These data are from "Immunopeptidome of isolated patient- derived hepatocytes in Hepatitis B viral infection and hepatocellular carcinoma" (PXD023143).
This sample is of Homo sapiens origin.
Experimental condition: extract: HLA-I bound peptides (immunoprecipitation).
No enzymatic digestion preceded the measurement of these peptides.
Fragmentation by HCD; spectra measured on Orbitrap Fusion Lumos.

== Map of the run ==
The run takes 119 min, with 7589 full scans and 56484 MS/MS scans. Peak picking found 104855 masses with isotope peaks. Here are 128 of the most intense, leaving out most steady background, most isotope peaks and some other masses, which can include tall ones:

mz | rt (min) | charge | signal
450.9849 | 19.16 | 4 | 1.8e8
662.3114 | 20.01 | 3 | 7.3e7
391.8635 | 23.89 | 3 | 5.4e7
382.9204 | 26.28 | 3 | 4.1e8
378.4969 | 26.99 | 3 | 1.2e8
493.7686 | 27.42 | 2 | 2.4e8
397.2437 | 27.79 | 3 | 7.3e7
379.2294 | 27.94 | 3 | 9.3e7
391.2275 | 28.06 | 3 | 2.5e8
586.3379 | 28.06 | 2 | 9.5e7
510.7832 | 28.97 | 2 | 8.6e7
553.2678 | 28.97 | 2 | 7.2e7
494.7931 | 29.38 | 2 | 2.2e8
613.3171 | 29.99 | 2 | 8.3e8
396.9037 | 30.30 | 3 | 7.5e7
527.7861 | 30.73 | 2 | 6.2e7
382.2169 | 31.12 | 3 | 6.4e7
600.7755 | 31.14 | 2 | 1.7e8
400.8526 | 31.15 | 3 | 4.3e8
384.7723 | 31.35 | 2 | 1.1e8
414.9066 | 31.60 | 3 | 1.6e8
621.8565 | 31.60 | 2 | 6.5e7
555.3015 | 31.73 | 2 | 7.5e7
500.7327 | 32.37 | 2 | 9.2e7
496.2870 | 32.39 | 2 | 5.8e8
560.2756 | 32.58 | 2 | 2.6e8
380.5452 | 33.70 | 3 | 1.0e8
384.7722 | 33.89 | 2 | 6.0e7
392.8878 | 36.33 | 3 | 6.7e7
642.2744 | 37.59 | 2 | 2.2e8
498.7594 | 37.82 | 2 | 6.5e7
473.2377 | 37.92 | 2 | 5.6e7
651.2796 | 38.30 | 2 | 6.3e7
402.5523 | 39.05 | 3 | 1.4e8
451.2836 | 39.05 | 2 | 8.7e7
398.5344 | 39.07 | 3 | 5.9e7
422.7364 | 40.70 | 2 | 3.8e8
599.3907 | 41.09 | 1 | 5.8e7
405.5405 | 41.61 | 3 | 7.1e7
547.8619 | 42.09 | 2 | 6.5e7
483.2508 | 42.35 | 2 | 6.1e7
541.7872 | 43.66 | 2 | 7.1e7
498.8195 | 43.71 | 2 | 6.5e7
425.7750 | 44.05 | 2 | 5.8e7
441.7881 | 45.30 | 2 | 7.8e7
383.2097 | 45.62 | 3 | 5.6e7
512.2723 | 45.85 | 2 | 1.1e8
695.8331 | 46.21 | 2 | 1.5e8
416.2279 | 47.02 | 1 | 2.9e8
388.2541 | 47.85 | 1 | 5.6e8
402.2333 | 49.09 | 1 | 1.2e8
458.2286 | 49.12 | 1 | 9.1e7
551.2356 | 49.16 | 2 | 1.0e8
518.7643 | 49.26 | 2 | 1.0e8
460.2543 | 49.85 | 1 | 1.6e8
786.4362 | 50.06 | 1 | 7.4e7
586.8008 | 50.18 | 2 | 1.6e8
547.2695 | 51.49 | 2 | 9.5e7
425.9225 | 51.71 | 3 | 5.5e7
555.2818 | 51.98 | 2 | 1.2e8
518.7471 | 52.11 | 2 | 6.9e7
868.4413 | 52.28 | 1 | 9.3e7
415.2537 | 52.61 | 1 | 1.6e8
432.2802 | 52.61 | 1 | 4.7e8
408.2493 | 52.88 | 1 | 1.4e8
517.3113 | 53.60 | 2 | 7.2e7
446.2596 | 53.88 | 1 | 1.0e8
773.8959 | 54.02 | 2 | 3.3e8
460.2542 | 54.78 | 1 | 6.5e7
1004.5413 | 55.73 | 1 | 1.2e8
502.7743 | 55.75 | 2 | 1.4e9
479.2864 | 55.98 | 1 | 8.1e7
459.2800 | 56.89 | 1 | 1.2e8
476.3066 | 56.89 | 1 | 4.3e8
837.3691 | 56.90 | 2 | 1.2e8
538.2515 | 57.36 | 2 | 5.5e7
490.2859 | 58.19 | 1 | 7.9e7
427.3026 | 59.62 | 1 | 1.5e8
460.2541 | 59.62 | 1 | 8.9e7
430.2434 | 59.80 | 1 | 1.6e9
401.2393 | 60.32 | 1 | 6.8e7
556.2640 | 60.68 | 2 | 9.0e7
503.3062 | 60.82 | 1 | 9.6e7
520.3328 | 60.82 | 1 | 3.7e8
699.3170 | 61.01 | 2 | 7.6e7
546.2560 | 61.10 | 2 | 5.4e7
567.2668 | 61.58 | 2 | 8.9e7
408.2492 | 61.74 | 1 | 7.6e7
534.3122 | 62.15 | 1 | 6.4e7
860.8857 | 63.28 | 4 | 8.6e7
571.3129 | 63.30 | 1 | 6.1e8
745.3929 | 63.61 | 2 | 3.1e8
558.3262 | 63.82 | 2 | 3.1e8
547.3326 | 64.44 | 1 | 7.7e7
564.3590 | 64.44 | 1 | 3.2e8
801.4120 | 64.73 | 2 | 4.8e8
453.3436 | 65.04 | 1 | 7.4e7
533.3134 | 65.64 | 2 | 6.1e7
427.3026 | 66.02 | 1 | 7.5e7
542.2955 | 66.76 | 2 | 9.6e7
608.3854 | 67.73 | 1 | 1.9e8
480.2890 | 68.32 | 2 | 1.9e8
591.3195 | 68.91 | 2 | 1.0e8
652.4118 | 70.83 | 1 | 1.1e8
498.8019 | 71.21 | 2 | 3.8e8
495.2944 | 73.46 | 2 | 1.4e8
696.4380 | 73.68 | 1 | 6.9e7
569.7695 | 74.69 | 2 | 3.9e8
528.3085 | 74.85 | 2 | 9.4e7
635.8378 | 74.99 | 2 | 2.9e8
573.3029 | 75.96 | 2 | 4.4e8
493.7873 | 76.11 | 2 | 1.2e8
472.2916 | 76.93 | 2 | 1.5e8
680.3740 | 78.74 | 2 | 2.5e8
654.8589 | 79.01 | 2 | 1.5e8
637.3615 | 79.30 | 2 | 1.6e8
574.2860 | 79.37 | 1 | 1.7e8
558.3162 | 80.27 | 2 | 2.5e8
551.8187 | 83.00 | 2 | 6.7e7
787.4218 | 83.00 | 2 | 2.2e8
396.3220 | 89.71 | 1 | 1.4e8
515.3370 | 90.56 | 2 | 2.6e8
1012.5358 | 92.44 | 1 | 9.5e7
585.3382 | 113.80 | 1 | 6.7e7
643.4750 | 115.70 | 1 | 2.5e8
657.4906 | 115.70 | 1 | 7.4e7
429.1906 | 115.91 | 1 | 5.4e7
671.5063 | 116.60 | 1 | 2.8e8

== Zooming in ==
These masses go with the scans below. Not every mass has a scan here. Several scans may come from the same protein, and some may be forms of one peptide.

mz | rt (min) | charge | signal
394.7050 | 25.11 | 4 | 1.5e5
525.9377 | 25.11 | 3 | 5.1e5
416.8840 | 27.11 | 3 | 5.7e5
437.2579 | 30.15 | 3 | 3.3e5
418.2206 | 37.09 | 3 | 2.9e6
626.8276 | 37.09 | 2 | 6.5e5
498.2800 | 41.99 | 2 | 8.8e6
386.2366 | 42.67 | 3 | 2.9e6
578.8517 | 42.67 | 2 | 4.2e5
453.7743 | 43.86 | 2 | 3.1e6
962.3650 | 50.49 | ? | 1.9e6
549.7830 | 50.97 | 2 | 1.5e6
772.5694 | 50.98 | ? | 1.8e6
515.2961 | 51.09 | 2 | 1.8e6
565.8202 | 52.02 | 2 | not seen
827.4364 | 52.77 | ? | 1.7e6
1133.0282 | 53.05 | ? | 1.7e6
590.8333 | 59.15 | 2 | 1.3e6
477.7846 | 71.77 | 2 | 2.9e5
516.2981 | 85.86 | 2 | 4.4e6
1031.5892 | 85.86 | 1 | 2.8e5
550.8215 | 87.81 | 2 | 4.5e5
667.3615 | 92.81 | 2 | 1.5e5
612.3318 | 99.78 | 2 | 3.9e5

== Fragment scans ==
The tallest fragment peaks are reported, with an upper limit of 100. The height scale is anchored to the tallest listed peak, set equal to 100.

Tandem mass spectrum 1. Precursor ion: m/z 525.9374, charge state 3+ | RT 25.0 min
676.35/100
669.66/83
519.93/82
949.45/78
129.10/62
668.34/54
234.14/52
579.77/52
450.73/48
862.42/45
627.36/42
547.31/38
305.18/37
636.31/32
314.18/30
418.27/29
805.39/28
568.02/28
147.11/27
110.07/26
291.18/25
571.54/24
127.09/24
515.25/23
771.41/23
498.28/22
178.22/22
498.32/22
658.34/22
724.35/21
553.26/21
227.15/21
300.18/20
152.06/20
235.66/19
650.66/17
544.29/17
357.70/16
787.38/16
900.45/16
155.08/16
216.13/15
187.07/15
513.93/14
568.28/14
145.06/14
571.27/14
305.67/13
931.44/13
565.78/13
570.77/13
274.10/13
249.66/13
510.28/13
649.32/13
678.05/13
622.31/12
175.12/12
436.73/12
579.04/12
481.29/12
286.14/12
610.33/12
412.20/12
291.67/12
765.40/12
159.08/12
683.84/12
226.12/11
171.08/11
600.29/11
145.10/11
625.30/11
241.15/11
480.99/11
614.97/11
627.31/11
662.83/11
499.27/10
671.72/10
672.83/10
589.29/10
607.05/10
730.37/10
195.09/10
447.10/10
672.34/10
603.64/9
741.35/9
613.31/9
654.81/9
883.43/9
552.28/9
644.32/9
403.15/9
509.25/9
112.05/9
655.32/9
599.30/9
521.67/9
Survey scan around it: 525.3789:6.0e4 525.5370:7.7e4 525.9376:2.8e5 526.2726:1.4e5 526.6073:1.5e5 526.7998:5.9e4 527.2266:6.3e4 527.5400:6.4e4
Suggested sequence: KRNVESGEEELASK
Probability: 99%
Other possibilities: n/a
Source protein: Serine/threonine-protein phosphatase PGAM5, mitochondrial (PGAM5, Q96HS1)
Ion assignments: {"y1-H2O": 129.10, "int(SG)": 145.06, "y1": 147.11, "int(AS)": 159.08, "int(GE)": 187.07, "y2-H2O": 216.13, "y2": 234.14, "b4-NH3²⁺": 241.15, "b4²⁺": 249.66, "int(ESG)": 274.10, "y3": 305.18, "b5-NH3²⁺": 305.67, "b5²⁺": 314.18, "b6²⁺": 357.70, "int(ESGE)": 403.15, "y4": 418.27, "b8²⁺": 450.73, "b4-NH3": 481.29, "b4": 498.32, "b9²⁺": 515.25, "p-H2O³⁺": 519.93, "y5": 547.31, "b10-H2O²⁺": 570.77, "b10-H2O²⁺ isotope": 571.27, "b10²⁺": 579.77, "b5-NH3": 610.33, "b11-H2O²⁺": 627.31, "b5": 627.36, "b11²⁺": 636.31, "y6-H2O": 658.34, "b12-H2O²⁺": 662.83, "y6": 676.35, "y13²⁺": 724.35, "b7": 771.41, "y7-H2O": 787.38, "y7": 805.39, "y8": 862.42, "b8-NH3": 883.43, "b8": 900.45, "y9-H2O": 931.44, "y9": 949.45}

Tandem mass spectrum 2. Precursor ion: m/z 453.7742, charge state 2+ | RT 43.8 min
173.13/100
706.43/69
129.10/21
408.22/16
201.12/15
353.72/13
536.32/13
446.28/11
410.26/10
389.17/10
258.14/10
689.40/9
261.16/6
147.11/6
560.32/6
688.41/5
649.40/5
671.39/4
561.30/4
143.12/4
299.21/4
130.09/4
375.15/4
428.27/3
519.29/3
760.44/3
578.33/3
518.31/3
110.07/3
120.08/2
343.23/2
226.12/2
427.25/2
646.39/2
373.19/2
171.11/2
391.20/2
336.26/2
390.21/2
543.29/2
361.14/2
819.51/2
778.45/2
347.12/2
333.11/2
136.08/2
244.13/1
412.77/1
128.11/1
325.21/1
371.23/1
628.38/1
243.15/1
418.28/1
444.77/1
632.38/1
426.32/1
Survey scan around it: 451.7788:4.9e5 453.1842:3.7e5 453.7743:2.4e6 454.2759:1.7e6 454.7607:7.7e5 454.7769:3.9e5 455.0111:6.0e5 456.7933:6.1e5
Suggested sequence: SLGLKFNK
Probability: 99%
Other possibilities: n/a
Source protein: Serine/threonine-protein phosphatase PGAM5, mitochondrial (PGAM5, Q96HS1)
Ion assignments: {"F immonium": 120.08, "y1-H2O": 129.10, "y1-NH3": 130.09, "int(LG-CO)": 143.12, "y1": 147.11, "int(LG)": 171.11, "a2": 173.13, "b2": 201.12, "y2-H2O": 243.15, "y2-NH3": 244.13, "b3": 258.14, "y2": 261.16, "int(GLK)": 299.21, "y5²⁺": 325.21, "a4": 343.23, "y6²⁺": 353.72, "b4": 371.23, "y3-H2O": 390.21, "y3-NH3": 391.20, "y3": 408.22, "y7²⁺": 410.26, "p-H2O²⁺": 444.77, "int(GLKF)": 446.28, "y4-H2O": 518.31, "y4-NH3": 519.29, "y4": 536.32, "b6-H2O": 628.38, "y5-NH3": 632.38, "b6": 646.39, "y5": 649.40, "y6-NH3": 689.40, "y6": 706.43, "b7": 760.44, "y7": 819.51}

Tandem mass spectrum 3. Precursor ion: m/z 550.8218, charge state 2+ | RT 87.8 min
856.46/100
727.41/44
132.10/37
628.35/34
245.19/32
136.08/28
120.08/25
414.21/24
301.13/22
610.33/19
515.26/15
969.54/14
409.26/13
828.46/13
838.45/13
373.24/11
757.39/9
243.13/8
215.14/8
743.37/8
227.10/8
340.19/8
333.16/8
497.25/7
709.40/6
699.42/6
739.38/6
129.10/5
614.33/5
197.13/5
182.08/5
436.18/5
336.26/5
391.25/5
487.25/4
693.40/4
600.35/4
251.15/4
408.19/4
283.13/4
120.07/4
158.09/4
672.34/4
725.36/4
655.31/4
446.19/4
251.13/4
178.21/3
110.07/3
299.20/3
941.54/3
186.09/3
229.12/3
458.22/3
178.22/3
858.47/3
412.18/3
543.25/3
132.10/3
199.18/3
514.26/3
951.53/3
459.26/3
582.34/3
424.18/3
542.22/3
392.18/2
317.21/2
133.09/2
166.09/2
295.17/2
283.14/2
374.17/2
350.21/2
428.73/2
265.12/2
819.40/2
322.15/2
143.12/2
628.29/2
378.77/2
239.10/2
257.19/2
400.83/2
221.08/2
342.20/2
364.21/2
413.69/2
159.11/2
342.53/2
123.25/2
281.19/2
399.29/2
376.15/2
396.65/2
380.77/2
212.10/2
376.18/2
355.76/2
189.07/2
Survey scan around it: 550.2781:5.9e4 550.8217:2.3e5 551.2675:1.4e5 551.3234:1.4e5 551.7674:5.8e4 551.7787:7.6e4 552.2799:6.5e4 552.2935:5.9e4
Suggested sequence: YHITLVELL
Probability: 99%
Other possibilities: n/a
Source protein: Inositol 1,4,5-trisphosphate-gated calcium channel ITPR2 (ITPR2, Q14571)
Ion assignments: {"H immonium": 110.07, "y1": 132.10, "Y immonium": 136.08, "int(IT-H2O)": 197.13, "int(IT)": 215.14, "int(VE)": 229.12, "int(EL)": 243.13, "y2": 245.19, "int(HI)": 251.15, "b2": 301.13, "int(LVE)": 342.20, "b6²⁺": 364.21, "b3": 414.21, "b7²⁺": 428.73, "b4-H2O": 497.25, "b4": 515.26, "a5": 600.35, "b5-H2O": 610.33, "b5": 628.35, "a6": 699.42, "b6-H2O": 709.40, "b6": 727.41, "a7": 828.46, "b7-H2O": 838.45, "b7": 856.46, "a8": 941.54, "b8-H2O": 951.53, "b8": 969.54}

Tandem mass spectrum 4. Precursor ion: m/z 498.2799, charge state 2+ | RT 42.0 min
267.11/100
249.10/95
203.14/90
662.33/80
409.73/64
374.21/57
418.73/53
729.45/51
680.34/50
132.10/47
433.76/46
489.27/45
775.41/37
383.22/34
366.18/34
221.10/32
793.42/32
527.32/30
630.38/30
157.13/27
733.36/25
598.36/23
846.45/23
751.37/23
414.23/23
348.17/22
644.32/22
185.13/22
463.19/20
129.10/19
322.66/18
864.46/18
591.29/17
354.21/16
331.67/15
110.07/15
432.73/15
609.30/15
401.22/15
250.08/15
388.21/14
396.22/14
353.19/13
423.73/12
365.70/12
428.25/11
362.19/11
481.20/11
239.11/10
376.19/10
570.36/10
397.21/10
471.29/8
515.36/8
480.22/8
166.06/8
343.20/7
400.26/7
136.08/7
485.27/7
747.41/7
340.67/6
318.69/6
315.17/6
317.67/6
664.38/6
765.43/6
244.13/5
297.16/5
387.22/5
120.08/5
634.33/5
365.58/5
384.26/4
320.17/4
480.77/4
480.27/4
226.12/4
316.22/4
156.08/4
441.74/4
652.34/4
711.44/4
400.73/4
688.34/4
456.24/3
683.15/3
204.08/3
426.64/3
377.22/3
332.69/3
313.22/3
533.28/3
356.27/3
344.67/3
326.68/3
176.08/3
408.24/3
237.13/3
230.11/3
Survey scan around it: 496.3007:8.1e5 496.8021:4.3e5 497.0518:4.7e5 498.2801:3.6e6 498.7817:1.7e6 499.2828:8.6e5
Suggested sequence: EHVDKAIAL
Probability: 99%
Other possibilities: n/a
Source protein: Regulator of microtubule dynamics protein 3 (RMDN3, Q96TC7)
Ion assignments: {"H immonium": 110.07, "y1": 132.10, "y2-H2O": 185.13, "y2": 203.14, "int(HV)": 237.13, "a2": 239.11, "int(DK)": 244.13, "b2-H2O": 249.10, "b2": 267.11, "int(KAI)": 313.22, "int(DKA)": 315.17, "y3": 316.22, "b6-H2O²⁺": 331.67, "b6²⁺": 340.67, "int(VDK)": 343.20, "b3-H2O": 348.17, "b3": 366.18, "int(KAIA)": 384.26, "b7-H2O²⁺": 388.21, "b7²⁺": 397.21, "int(VDKA)": 414.23, "b8-H2O²⁺": 423.73, "int(DKAI)": 428.25, "b8²⁺": 432.73, "y8²⁺": 433.76, "b4-H2O": 463.19, "b4": 481.20, "p-H2O²⁺": 489.27, "y5": 515.36, "b5-H2O": 591.29, "b5": 609.30, "y6": 630.38, "a6": 652.34, "b6-H2O": 662.33, "b6": 680.34, "y7-H2O": 711.44, "y7": 729.45, "a7": 765.43, "b7-H2O": 775.41, "b7": 793.42, "b8-H2O": 846.45, "b8": 864.46}

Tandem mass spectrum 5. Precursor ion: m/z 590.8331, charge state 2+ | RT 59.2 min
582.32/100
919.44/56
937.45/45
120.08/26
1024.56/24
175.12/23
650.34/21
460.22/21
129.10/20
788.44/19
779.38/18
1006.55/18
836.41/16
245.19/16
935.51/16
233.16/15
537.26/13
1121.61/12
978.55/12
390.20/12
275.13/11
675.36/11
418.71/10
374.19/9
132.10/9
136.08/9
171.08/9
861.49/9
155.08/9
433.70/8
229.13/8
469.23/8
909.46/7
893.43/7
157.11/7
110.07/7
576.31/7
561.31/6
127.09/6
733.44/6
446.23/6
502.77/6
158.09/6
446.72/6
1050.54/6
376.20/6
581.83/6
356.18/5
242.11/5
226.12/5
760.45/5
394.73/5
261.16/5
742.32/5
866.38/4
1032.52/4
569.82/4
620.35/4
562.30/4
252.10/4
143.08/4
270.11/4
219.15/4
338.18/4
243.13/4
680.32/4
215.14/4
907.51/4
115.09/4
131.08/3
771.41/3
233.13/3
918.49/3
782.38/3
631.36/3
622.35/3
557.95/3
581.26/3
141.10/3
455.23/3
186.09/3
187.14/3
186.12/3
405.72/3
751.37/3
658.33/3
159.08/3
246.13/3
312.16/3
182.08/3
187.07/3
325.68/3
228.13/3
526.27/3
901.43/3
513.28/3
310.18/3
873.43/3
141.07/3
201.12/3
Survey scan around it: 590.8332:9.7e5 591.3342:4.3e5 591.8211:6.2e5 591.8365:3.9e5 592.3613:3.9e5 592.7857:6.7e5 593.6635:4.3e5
Suggested sequence: RYQLNLFAR
Probability: 99%
Other possibilities: n/a
Source protein: Inositol 1,4,5-trisphosphate-gated calcium channel ITPR2 (ITPR2, Q14571) (or a close relative)
Ion assignments: {"F immonium": 120.08, "Y immonium": 136.08, "y1-H2O": 157.11, "y1-NH3": 158.09, "y1": 175.12, "y2-NH3": 229.13, "b5²⁺": 338.18, "y3-NH3": 376.20, "b6²⁺": 394.73, "b4": 561.31, "p-H2O²⁺": 581.83, "p-NH3²⁺": 582.32, "y5": 620.35, "b5-NH3": 658.33, "b5": 675.36, "y6": 733.44, "a6": 760.45, "b6": 788.44, "y7": 861.49, "a7": 907.51, "b7-NH3": 918.49, "b7": 935.51, "a8": 978.55, "b8": 1006.55, "y8": 1024.56}

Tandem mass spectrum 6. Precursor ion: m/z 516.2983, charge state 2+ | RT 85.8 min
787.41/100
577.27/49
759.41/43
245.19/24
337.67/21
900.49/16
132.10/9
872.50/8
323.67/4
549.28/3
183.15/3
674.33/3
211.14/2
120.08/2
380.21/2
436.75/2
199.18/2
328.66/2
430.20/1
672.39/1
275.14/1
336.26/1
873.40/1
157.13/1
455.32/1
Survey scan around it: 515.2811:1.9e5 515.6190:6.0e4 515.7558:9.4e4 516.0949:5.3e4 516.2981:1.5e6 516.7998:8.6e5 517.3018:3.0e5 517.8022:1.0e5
Suggested sequence: DRASFPILL
Probability: 99%
Other possibilities: n/a
Source protein: Inositol 1,4,5-trisphosphate-gated calcium channel ITPR2 (ITPR2, Q14571)
Ion assignments: {"F immonium": 120.08, "y1": 132.10, "int(PI-CO)": 183.15, "int(PI)": 211.14, "y2": 245.19, "b6-H2O²⁺": 328.66, "b6²⁺": 337.67, "b4": 430.20, "y4": 455.32, "a5": 549.28, "b5": 577.27, "b6": 674.33, "a7": 759.41, "b7": 787.41, "a8": 872.50, "b8": 900.49}

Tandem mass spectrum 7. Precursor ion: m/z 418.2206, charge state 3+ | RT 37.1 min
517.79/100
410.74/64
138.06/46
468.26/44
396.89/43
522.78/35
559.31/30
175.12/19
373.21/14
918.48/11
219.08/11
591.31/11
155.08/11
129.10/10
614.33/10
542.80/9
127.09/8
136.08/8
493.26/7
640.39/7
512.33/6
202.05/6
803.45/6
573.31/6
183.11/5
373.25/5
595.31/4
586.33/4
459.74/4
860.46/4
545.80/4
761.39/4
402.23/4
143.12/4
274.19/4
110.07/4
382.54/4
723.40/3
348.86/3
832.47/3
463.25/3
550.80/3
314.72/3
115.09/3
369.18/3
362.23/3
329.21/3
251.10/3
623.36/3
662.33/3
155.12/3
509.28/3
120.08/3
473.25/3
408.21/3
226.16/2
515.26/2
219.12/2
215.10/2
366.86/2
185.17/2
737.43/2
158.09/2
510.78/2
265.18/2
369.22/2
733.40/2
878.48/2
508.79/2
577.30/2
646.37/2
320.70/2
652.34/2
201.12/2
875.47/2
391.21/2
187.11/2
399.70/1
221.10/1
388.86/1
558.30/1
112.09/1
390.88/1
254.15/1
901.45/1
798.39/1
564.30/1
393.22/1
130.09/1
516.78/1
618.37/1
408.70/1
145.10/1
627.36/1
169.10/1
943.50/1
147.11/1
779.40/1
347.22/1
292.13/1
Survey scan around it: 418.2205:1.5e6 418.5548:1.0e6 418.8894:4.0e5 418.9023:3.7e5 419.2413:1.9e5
Suggested sequence: AM[+15.9949]VDYQRVVR
Probability: 99%
Other possibilities: n/a
Source protein: S-adenosylmethionine synthase isoform type-1 (MAT1A, Q00266)
Ion assignments: {"R-NH3 immonium": 112.09, "Y immonium": 136.08, "b2-CH4SO": 155.08, "y1-NH3": 158.09, "y1": 175.12, "int(VD-CO)": 187.11, "int(VD)": 215.10, "b2": 219.08, "b3-CH4SO": 254.15, "y4²⁺": 265.18, "y2": 274.19, "int(YQ)": 292.13, "y5-NH3²⁺": 320.70, "y5²⁺": 329.21, "b4-CH4SO": 369.18, "y3": 373.25, "p-CH4SO³⁺": 396.89, "y6-NH3²⁺": 402.23, "y6²⁺": 410.74, "y7-NH3²⁺": 459.74, "y7²⁺": 468.26, "y8-H2O²⁺": 508.79, "y8-NH3²⁺": 509.28, "y4-NH3": 512.33, "y8²⁺": 517.79, "y9-CH4SO²⁺": 559.31, "y9²⁺": 591.31, "y5-NH3": 640.39, "y6-NH3": 803.45, "y7-NH3": 918.48}

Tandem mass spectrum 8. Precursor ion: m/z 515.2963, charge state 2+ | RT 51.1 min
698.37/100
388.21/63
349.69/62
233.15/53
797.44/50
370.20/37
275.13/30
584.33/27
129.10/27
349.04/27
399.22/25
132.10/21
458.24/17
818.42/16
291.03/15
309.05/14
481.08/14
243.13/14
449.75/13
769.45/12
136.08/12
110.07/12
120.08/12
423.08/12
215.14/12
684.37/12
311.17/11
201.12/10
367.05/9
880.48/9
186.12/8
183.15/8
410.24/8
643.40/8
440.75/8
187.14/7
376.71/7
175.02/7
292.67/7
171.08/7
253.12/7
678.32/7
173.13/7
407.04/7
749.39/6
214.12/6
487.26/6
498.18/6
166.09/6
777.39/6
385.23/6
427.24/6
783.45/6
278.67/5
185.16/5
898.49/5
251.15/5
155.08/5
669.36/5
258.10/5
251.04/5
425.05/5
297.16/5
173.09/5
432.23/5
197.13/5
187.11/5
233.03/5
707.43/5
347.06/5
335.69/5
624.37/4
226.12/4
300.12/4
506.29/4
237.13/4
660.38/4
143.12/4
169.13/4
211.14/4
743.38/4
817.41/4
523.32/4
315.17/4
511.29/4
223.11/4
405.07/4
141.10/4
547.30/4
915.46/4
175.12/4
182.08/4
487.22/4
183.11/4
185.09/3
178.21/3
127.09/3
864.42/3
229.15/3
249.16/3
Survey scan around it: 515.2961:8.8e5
Suggested sequence: HHIPVNVTL
Probability: 99%
Other possibilities: n/a
Source protein: Adhesion G protein-coupled receptor A3 (ADGRA3, Q8IWK6)
Ion assignments: {"H immonium": 110.07, "y1": 132.10, "int(PV-CO)": 169.13, "int(VT-CO)": 173.13, "int(VT-H2O)": 183.11, "int(IP-CO)": 183.15, "int(VN-CO)": 186.12, "int(PV)": 197.13, "int(VT)": 201.12, "int(IP)": 211.14, "int(VN)": 214.12, "y2-H2O": 215.14, "y2": 233.15, "b4²⁺": 243.13, "int(HI)": 251.15, "b2": 275.13, "b5²⁺": 292.67, "int(NVT-H2O)": 297.16, "int(PVN)": 311.17, "int(NVT)": 315.17, "b6²⁺": 349.69, "b3-H2O": 370.20, "b3": 388.21, "b7²⁺": 399.22, "int(PVNV)": 410.24, "b8-H2O²⁺": 440.75, "b8²⁺": 449.75, "p-H2O²⁺": 506.29, "int(PVNVT)": 511.29, "b5": 584.33, "y6-H2O": 624.37, "b6": 698.37, "a7": 769.45, "b7": 797.44, "b8-H2O": 880.48, "b8": 898.49}

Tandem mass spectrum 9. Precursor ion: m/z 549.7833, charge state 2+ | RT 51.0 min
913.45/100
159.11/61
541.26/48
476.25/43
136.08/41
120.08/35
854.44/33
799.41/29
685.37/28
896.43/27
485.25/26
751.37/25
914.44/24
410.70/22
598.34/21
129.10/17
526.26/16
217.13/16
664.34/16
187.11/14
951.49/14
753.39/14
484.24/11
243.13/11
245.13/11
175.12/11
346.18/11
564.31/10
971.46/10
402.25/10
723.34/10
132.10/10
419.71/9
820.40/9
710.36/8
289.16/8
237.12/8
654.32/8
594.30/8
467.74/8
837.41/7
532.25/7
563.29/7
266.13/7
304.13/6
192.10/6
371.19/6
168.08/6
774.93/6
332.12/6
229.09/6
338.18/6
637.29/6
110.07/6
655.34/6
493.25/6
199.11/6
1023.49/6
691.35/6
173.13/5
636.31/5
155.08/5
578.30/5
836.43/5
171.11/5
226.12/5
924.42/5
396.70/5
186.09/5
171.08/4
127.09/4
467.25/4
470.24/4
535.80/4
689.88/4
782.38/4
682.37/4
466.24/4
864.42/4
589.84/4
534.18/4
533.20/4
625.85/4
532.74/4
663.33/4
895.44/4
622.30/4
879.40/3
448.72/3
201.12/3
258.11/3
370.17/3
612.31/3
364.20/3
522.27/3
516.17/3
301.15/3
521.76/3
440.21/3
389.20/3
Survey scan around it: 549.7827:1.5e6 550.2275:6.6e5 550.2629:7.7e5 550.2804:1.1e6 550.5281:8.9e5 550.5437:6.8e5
Suggested sequence: FPTVQHQEL
Probability: 99%
Other possibilities: n/a
Source protein: Protein PRRC2C (PRRC2C, Q9Y520)
Ion assignments: {"H immonium": 110.07, "F immonium": 120.08, "y1": 132.10, "a2": 217.13, "y2-H2O": 243.13, "b2": 245.13, "b3": 346.18, "y3-H2O": 371.19, "y3": 389.20, "b7²⁺": 419.71, "int(TVQH)": 466.24, "y8-H2O²⁺": 467.25, "y8-NH3²⁺": 467.74, "y8²⁺": 476.25, "b8²⁺": 484.24, "int(VQHQ)": 493.25, "y4": 526.26, "int(PTVQH)": 563.29, "y5-H2O": 636.31, "y5-NH3": 637.29, "y5": 654.32, "a6": 682.37, "int(PTVQHQ)": 691.35, "b6": 710.36, "y6": 753.39, "y7-H2O": 836.43, "y7-NH3": 837.41, "y7": 854.44, "y8": 951.49}
Probable second peptide in the scan: QGYSDFINR [z=2] - y1 175.12, b2 186.09, y2 289.16, y3 402.25, y5 664.34, y6 751.37, y8 971.46

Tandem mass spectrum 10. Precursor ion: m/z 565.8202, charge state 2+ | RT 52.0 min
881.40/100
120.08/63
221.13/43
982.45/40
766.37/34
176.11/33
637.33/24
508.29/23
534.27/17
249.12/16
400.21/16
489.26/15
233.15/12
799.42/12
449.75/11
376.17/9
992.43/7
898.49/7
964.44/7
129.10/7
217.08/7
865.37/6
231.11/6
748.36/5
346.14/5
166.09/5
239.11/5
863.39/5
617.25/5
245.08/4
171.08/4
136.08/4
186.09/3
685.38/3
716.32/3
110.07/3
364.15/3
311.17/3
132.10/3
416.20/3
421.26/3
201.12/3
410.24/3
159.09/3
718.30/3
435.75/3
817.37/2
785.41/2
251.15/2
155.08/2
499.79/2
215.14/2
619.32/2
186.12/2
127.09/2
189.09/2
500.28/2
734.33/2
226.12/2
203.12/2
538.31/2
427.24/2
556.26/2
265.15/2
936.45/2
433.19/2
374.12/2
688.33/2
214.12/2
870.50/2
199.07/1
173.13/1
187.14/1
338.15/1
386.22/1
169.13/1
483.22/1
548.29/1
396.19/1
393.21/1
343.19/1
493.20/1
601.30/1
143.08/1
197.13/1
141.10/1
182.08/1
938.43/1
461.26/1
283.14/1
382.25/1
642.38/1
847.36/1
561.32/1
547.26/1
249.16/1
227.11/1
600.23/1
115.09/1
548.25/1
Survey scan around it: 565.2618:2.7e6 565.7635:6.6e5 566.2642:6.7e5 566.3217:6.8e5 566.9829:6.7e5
Compared with scan 8, this peptide measures about 101.05 Da heavier. The peaks in common include that scan's y1 and y2. Moved by the same mass, divided by the ion's charge: that scan's b2 to 376.17 (b3 here), b3 to 489.26 (b4 here), b5 to 685.38 (b6 here), b5²⁺ to 343.19 (b6²⁺ here), b6 to 799.42 (b7 here).
Suggested sequence: THHIPVNVTL
Probability: 99%
Other possibilities: n/a
Source protein: Adhesion G protein-coupled receptor A3 (ADGRA3, Q8IWK6)
Ion assignments: {"H immonium": 110.07, "y1": 132.10, "y2-H2O": 215.14, "y2": 233.15, "b2": 239.11, "b6²⁺": 343.19, "b3": 376.17, "b7²⁺": 400.21, "b8²⁺": 449.75, "a4": 461.26, "b4": 489.26, "b9²⁺": 500.28, "y6": 642.38, "b6": 685.38, "b7": 799.42, "a8": 870.50, "b8": 898.49}
Probable second peptide in the scan: FTDEESRVF [z=2] - y1 166.09, b2 249.12, y2 265.15, b3 364.15, y3 421.26, b4 493.20, y4 508.29, y5 637.33, y6 766.37, b7 865.37, y7 881.40, b8 964.44, y8 982.45

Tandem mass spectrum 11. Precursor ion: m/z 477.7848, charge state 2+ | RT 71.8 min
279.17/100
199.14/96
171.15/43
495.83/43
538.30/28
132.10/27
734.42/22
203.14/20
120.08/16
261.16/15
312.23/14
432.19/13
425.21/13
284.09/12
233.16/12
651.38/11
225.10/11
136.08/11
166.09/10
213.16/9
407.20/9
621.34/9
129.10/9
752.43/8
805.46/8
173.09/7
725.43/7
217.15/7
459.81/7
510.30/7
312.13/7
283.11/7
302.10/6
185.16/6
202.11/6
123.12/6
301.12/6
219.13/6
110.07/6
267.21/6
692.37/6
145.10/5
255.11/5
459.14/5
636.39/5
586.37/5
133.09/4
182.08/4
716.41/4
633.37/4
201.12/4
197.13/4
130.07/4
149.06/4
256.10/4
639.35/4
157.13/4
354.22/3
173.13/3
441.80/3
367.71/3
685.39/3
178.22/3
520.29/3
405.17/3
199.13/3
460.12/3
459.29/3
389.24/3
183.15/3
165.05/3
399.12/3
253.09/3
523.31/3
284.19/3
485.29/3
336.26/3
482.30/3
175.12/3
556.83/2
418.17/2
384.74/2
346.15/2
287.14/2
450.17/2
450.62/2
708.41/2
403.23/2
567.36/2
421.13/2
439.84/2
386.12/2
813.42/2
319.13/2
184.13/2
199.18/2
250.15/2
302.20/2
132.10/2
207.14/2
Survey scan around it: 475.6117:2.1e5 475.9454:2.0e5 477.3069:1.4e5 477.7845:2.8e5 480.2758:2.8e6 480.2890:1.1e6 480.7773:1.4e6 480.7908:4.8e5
Suggested sequence: SHSLILTAL
Probability: 99%
Other possibilities: n/a
Source protein: Protocadherin gamma-B6 (PCDHGB6, Q9Y5F9)
Ion assignments: {"H immonium": 110.07, "y1": 132.10, "y2": 203.14, "b2": 225.10, "b3": 312.13, "b7-H2O²⁺": 367.71, "b8-H2O²⁺": 403.23, "b4-H2O": 407.20, "b4": 425.21, "a5": 510.30, "b5-H2O": 520.29, "b5": 538.30, "b6-H2O": 633.37, "b6": 651.38, "b7-H2O": 734.42, "b7": 752.43, "b8-H2O": 805.46}

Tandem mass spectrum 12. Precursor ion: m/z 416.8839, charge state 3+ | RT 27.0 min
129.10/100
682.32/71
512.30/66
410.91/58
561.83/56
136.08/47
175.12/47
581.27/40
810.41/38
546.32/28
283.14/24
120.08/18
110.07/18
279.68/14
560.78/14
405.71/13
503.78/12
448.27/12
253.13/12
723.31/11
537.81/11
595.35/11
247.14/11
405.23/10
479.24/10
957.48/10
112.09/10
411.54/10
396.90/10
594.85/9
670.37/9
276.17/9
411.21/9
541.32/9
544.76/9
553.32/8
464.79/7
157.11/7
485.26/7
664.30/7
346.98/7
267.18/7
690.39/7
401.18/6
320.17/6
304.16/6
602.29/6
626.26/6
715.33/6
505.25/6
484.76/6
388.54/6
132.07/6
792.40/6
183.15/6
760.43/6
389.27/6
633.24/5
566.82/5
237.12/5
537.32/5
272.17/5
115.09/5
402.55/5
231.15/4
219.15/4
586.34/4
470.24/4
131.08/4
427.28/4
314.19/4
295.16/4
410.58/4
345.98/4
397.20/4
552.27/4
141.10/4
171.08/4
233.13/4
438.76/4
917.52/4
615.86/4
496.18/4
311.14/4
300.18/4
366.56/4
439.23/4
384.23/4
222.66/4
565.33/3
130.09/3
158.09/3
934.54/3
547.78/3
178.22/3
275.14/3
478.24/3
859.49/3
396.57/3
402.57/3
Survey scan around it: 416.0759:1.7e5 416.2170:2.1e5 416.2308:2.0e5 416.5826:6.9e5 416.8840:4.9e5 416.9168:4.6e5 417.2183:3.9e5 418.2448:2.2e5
Suggested sequence: KYFKTYNER
Probability: 99%
Other possibilities: n/a
Source protein: Cap-specific mRNA (nucleoside-2'-O-)-methyltransferase 2 (CMTR2, Q8IYT2)
Ion assignments: {"R-NH3 immonium": 112.09, "F immonium": 120.08, "Y immonium": 136.08, "y1-H2O": 157.11, "y1-NH3": 158.09, "y1": 175.12, "b2-NH3": 275.14, "y2": 304.16, "y6-NH3²⁺": 397.20, "y3-NH3": 401.18, "y6²⁺": 405.71, "p-NH3³⁺": 411.21, "p-NH3³⁺ isotope": 411.54, "b3": 439.23, "y7-H2O²⁺": 470.24, "y7²⁺": 479.24, "y8²⁺": 560.78, "y4": 581.27, "y5-H2O": 664.30, "y5": 682.32, "y6-H2O": 792.40, "y6": 810.41, "y7": 957.48}

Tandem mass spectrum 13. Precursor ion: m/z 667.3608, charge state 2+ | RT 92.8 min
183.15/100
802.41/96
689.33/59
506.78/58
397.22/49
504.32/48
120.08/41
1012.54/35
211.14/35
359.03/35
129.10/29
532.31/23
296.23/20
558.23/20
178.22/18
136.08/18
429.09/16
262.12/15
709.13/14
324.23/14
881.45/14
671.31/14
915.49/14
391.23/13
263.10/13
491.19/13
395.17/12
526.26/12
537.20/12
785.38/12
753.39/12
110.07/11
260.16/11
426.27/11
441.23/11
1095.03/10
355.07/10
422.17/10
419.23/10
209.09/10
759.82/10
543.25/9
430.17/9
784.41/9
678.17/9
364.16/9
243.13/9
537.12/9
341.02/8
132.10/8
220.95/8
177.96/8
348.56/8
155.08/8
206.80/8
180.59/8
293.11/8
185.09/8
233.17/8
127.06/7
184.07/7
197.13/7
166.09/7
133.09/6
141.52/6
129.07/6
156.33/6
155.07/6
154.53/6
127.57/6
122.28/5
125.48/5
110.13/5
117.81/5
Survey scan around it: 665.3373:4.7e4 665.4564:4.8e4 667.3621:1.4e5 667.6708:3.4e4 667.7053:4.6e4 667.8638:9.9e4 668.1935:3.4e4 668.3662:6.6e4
Suggested sequence: [-17.0265]-QPIPILYEHQL
Probability: 99%
Other possibilities: n/a
Source protein: Protein PRRC2C (PRRC2C, Q9Y520)
Ion assignments: {"H immonium": 110.07, "y1": 132.10, "Y immonium": 136.08, "b2": 209.09, "y2-NH3": 243.13, "y2": 260.16, "int(IPI)": 324.23, "a4": 391.23, "int(EHQ)": 395.17, "y3": 397.22, "b4": 419.23, "int(YEH)": 430.17, "a5": 504.32, "y8²⁺": 506.78, "y4": 526.26, "b5": 532.31, "int(LYEH)": 543.25, "int(YEHQ)": 558.23, "y5-H2O": 671.31, "y5": 689.33, "int(PILYEH)": 753.39, "y6-NH3": 785.38, "y6": 802.41, "y7": 915.49, "y8": 1012.54}

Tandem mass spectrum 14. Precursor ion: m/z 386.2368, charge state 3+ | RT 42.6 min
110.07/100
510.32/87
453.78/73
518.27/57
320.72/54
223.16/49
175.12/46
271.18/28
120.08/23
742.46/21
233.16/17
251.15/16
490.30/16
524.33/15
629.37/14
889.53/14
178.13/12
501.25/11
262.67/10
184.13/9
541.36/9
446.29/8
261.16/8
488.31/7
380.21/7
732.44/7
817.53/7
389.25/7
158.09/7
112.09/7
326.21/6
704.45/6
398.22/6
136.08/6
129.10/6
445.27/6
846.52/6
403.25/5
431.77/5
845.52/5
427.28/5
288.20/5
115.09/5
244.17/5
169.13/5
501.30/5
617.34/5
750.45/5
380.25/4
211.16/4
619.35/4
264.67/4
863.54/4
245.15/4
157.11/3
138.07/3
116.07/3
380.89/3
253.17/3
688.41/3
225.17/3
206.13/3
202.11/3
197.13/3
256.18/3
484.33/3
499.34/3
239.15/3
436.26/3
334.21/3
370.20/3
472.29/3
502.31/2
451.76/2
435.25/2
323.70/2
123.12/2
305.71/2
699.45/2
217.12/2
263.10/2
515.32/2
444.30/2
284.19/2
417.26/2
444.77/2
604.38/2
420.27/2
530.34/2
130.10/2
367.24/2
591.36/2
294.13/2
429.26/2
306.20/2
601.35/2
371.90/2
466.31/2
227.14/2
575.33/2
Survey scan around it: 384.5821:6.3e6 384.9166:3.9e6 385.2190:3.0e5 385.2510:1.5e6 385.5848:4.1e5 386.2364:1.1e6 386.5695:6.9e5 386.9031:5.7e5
Suggested sequence: HIFLRTTLR
Probability: 99%
Other possibilities: n/a
Source protein: Inositol 1,4,5-trisphosphate-gated calcium channel ITPR2 (ITPR2, Q14571)
Ion assignments: {"H immonium": 110.07, "R-NH3 immonium": 112.09, "F immonium": 120.08, "y1-H2O": 157.11, "y1-NH3": 158.09, "y1": 175.12, "a2": 223.16, "int(IF-CO)": 233.16, "b2": 251.15, "int(IF)": 261.16, "y2": 288.20, "y5²⁺": 323.70, "b5²⁺": 334.21, "b3-H2O": 380.21, "y6²⁺": 380.25, "y3": 389.25, "b3": 398.22, "int(FLR)": 417.26, "b7²⁺": 435.25, "y7-H2O²⁺": 444.77, "y7-NH3²⁺": 445.27, "y7²⁺": 453.78, "y4-H2O": 472.29, "y4": 490.30, "y8²⁺": 510.32, "int(IFLR)": 530.34, "y5-NH3": 629.37, "y6-NH3": 742.46, "y7-NH3": 889.53}
Probable second peptide in the scan: RVFDVPIRR [z=3] - b2 256.18, b3 403.25, y3 444.30, b4 518.27, y4 541.36, b5 617.34

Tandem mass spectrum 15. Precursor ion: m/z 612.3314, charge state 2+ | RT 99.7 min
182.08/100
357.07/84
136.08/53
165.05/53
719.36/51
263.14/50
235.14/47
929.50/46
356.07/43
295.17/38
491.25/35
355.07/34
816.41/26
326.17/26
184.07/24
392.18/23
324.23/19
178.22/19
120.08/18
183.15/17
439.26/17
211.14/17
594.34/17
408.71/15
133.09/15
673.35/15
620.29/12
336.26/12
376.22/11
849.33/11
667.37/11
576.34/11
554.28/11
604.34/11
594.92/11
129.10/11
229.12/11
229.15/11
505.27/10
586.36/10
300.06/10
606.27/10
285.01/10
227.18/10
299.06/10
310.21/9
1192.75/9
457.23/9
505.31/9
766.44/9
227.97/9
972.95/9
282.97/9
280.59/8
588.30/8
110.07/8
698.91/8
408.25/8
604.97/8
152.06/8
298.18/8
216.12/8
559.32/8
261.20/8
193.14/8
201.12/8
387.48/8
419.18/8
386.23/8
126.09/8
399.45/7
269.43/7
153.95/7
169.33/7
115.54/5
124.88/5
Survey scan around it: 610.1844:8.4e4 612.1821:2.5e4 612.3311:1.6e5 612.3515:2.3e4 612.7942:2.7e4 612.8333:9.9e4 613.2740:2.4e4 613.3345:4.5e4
Suggested sequence: VYIDIDPLLY
Probability: 99%
Other possibilities: n/a
Source protein: C2 domain-containing protein 5 (C2CD5, Q86YS7)
Ion assignments: {"Y immonium": 136.08, "y1": 182.08, "a2": 235.14, "b2": 263.14, "y2": 295.17, "int(PLL)": 324.23, "int(IDP)": 326.17, "b3": 376.22, "int(YID)": 392.18, "y3": 408.25, "int(IDPL)": 439.26, "int(IDID)": 457.23, "b4": 491.25, "int(YIDI)": 505.27, "y4": 505.31, "a5": 576.34, "b5": 604.34, "b6": 719.36, "b7": 816.41, "b8": 929.50}

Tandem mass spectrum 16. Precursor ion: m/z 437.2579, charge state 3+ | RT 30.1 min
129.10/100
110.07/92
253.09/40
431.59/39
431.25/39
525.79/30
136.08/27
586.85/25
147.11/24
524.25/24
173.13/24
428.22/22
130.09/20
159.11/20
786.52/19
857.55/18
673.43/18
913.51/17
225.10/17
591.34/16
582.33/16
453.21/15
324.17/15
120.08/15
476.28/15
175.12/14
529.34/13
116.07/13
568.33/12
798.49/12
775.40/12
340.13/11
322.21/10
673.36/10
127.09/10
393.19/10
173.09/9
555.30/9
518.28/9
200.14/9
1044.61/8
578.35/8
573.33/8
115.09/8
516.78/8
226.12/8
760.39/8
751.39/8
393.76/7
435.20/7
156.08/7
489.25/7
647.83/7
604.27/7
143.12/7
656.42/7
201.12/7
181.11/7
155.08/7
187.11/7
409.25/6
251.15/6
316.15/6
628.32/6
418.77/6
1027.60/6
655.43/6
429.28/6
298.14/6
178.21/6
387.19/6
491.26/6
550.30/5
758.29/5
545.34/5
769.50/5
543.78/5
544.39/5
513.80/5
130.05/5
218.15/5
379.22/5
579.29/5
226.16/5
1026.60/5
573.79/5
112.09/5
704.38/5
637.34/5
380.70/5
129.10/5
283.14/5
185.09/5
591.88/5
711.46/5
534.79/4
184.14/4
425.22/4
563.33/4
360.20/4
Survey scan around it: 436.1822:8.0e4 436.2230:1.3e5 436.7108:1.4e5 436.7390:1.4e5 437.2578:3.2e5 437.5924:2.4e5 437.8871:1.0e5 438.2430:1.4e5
Suggested sequence: HDSLAIERKIK
Probability: 99%
Other possibilities: n/a
Source protein: Signal peptidase complex subunit 2 (SPCS2, Q15005)
Ion assignments: {"H immonium": 110.07, "R-NH3 immonium": 112.09, "y1-H2O": 129.10, "y1-NH3": 130.09, "y1": 147.11, "int(SL-CO)": 173.13, "int(SL)": 201.12, "a2": 225.10, "b2": 253.09, "int(DSL-H2O)": 298.14, "int(DSL)": 316.15, "b3": 340.13, "int(DSLA)": 387.19, "y6²⁺": 393.76, "a4": 425.22, "y7²⁺": 429.28, "p-H2O³⁺": 431.25, "p-H2O³⁺ isotope": 431.59, "b4-H2O": 435.20, "b4": 453.21, "b9-H2O²⁺": 516.78, "b5": 524.25, "b9²⁺": 525.79, "y9²⁺": 529.34, "y4": 544.39, "b10-H2O²⁺": 573.33, "b10²⁺": 582.33, "y10²⁺": 586.85, "y5-H2O": 655.43, "y5": 673.43, "y6": 786.52, "y7": 857.55}

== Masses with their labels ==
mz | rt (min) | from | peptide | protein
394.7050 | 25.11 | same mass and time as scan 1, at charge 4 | KRNVESGEEELASK | PGAM5
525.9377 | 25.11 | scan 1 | KRNVESGEEELASK | PGAM5
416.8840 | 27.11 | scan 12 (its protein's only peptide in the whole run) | KYFKTYNER | CMTR2 (rests on one peptide)
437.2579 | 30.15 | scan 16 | HDSLAIERKIK | SPCS2
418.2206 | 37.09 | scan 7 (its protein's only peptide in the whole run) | AM[+15.9949]VDYQRVVR | MAT1A (rests on one peptide)
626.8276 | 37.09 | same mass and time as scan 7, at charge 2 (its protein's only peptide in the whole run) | AM[+15.9949]VDYQRVVR | MAT1A (rests on one peptide)
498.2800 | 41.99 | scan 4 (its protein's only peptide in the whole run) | EHVDKAIAL | RMDN3 (rests on one peptide)
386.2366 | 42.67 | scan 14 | HIFLRTTLR | ITPR2
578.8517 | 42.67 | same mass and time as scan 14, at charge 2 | HIFLRTTLR | ITPR2
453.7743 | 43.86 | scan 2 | SLGLKFNK | PGAM5
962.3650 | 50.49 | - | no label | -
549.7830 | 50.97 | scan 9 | FPTVQHQEL | PRRC2C
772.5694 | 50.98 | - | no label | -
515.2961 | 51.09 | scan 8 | HHIPVNVTL | ADGRA3
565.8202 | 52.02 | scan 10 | THHIPVNVTL | ADGRA3
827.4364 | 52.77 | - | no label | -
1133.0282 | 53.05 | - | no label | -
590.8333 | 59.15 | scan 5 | RYQLNLFAR | ITPR2 (or a close relative)
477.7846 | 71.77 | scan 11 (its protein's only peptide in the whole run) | SHSLILTAL | PCDHGB6 (rests on one peptide)
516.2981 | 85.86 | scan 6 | DRASFPILL | ITPR2
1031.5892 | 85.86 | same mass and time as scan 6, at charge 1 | DRASFPILL | ITPR2
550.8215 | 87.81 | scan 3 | YHITLVELL | ITPR2
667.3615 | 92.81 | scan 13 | [-17.0265]-QPIPILYEHQL | PRRC2C
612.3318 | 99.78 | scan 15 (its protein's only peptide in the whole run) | VYIDIDPLLY | C2CD5 (rests on one peptide)

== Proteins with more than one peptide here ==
- Scans 1 and 2: 2 peptides of Serine/threonine-protein phosphatase PGAM5, mitochondrial (PGAM5, Q96HS1). These scans cover residues 75-88 and 137-144 of its 289 residues.
- Scans 3, 5, 6 and 14: 4 peptides of Inositol 1,4,5-trisphosphate-gated calcium channel ITPR2 (ITPR2, Q14571). These scans cover residues 261-269, 731-739, 1348-1356 and 1374-1382 of its 2701 residues. 1 of the peptides could also come from a close relative.
- Scans 8 and 10: 2 peptides of Adhesion G protein-coupled receptor A3 (ADGRA3, Q8IWK6). These scans cover residues 681-690 of its 1321 residues.
- Scans 9 and 13: 2 peptides of Protein PRRC2C (PRRC2C, Q9Y520). These scans cover residues 2493-2501 and 2517-2527 of its 2896 residues.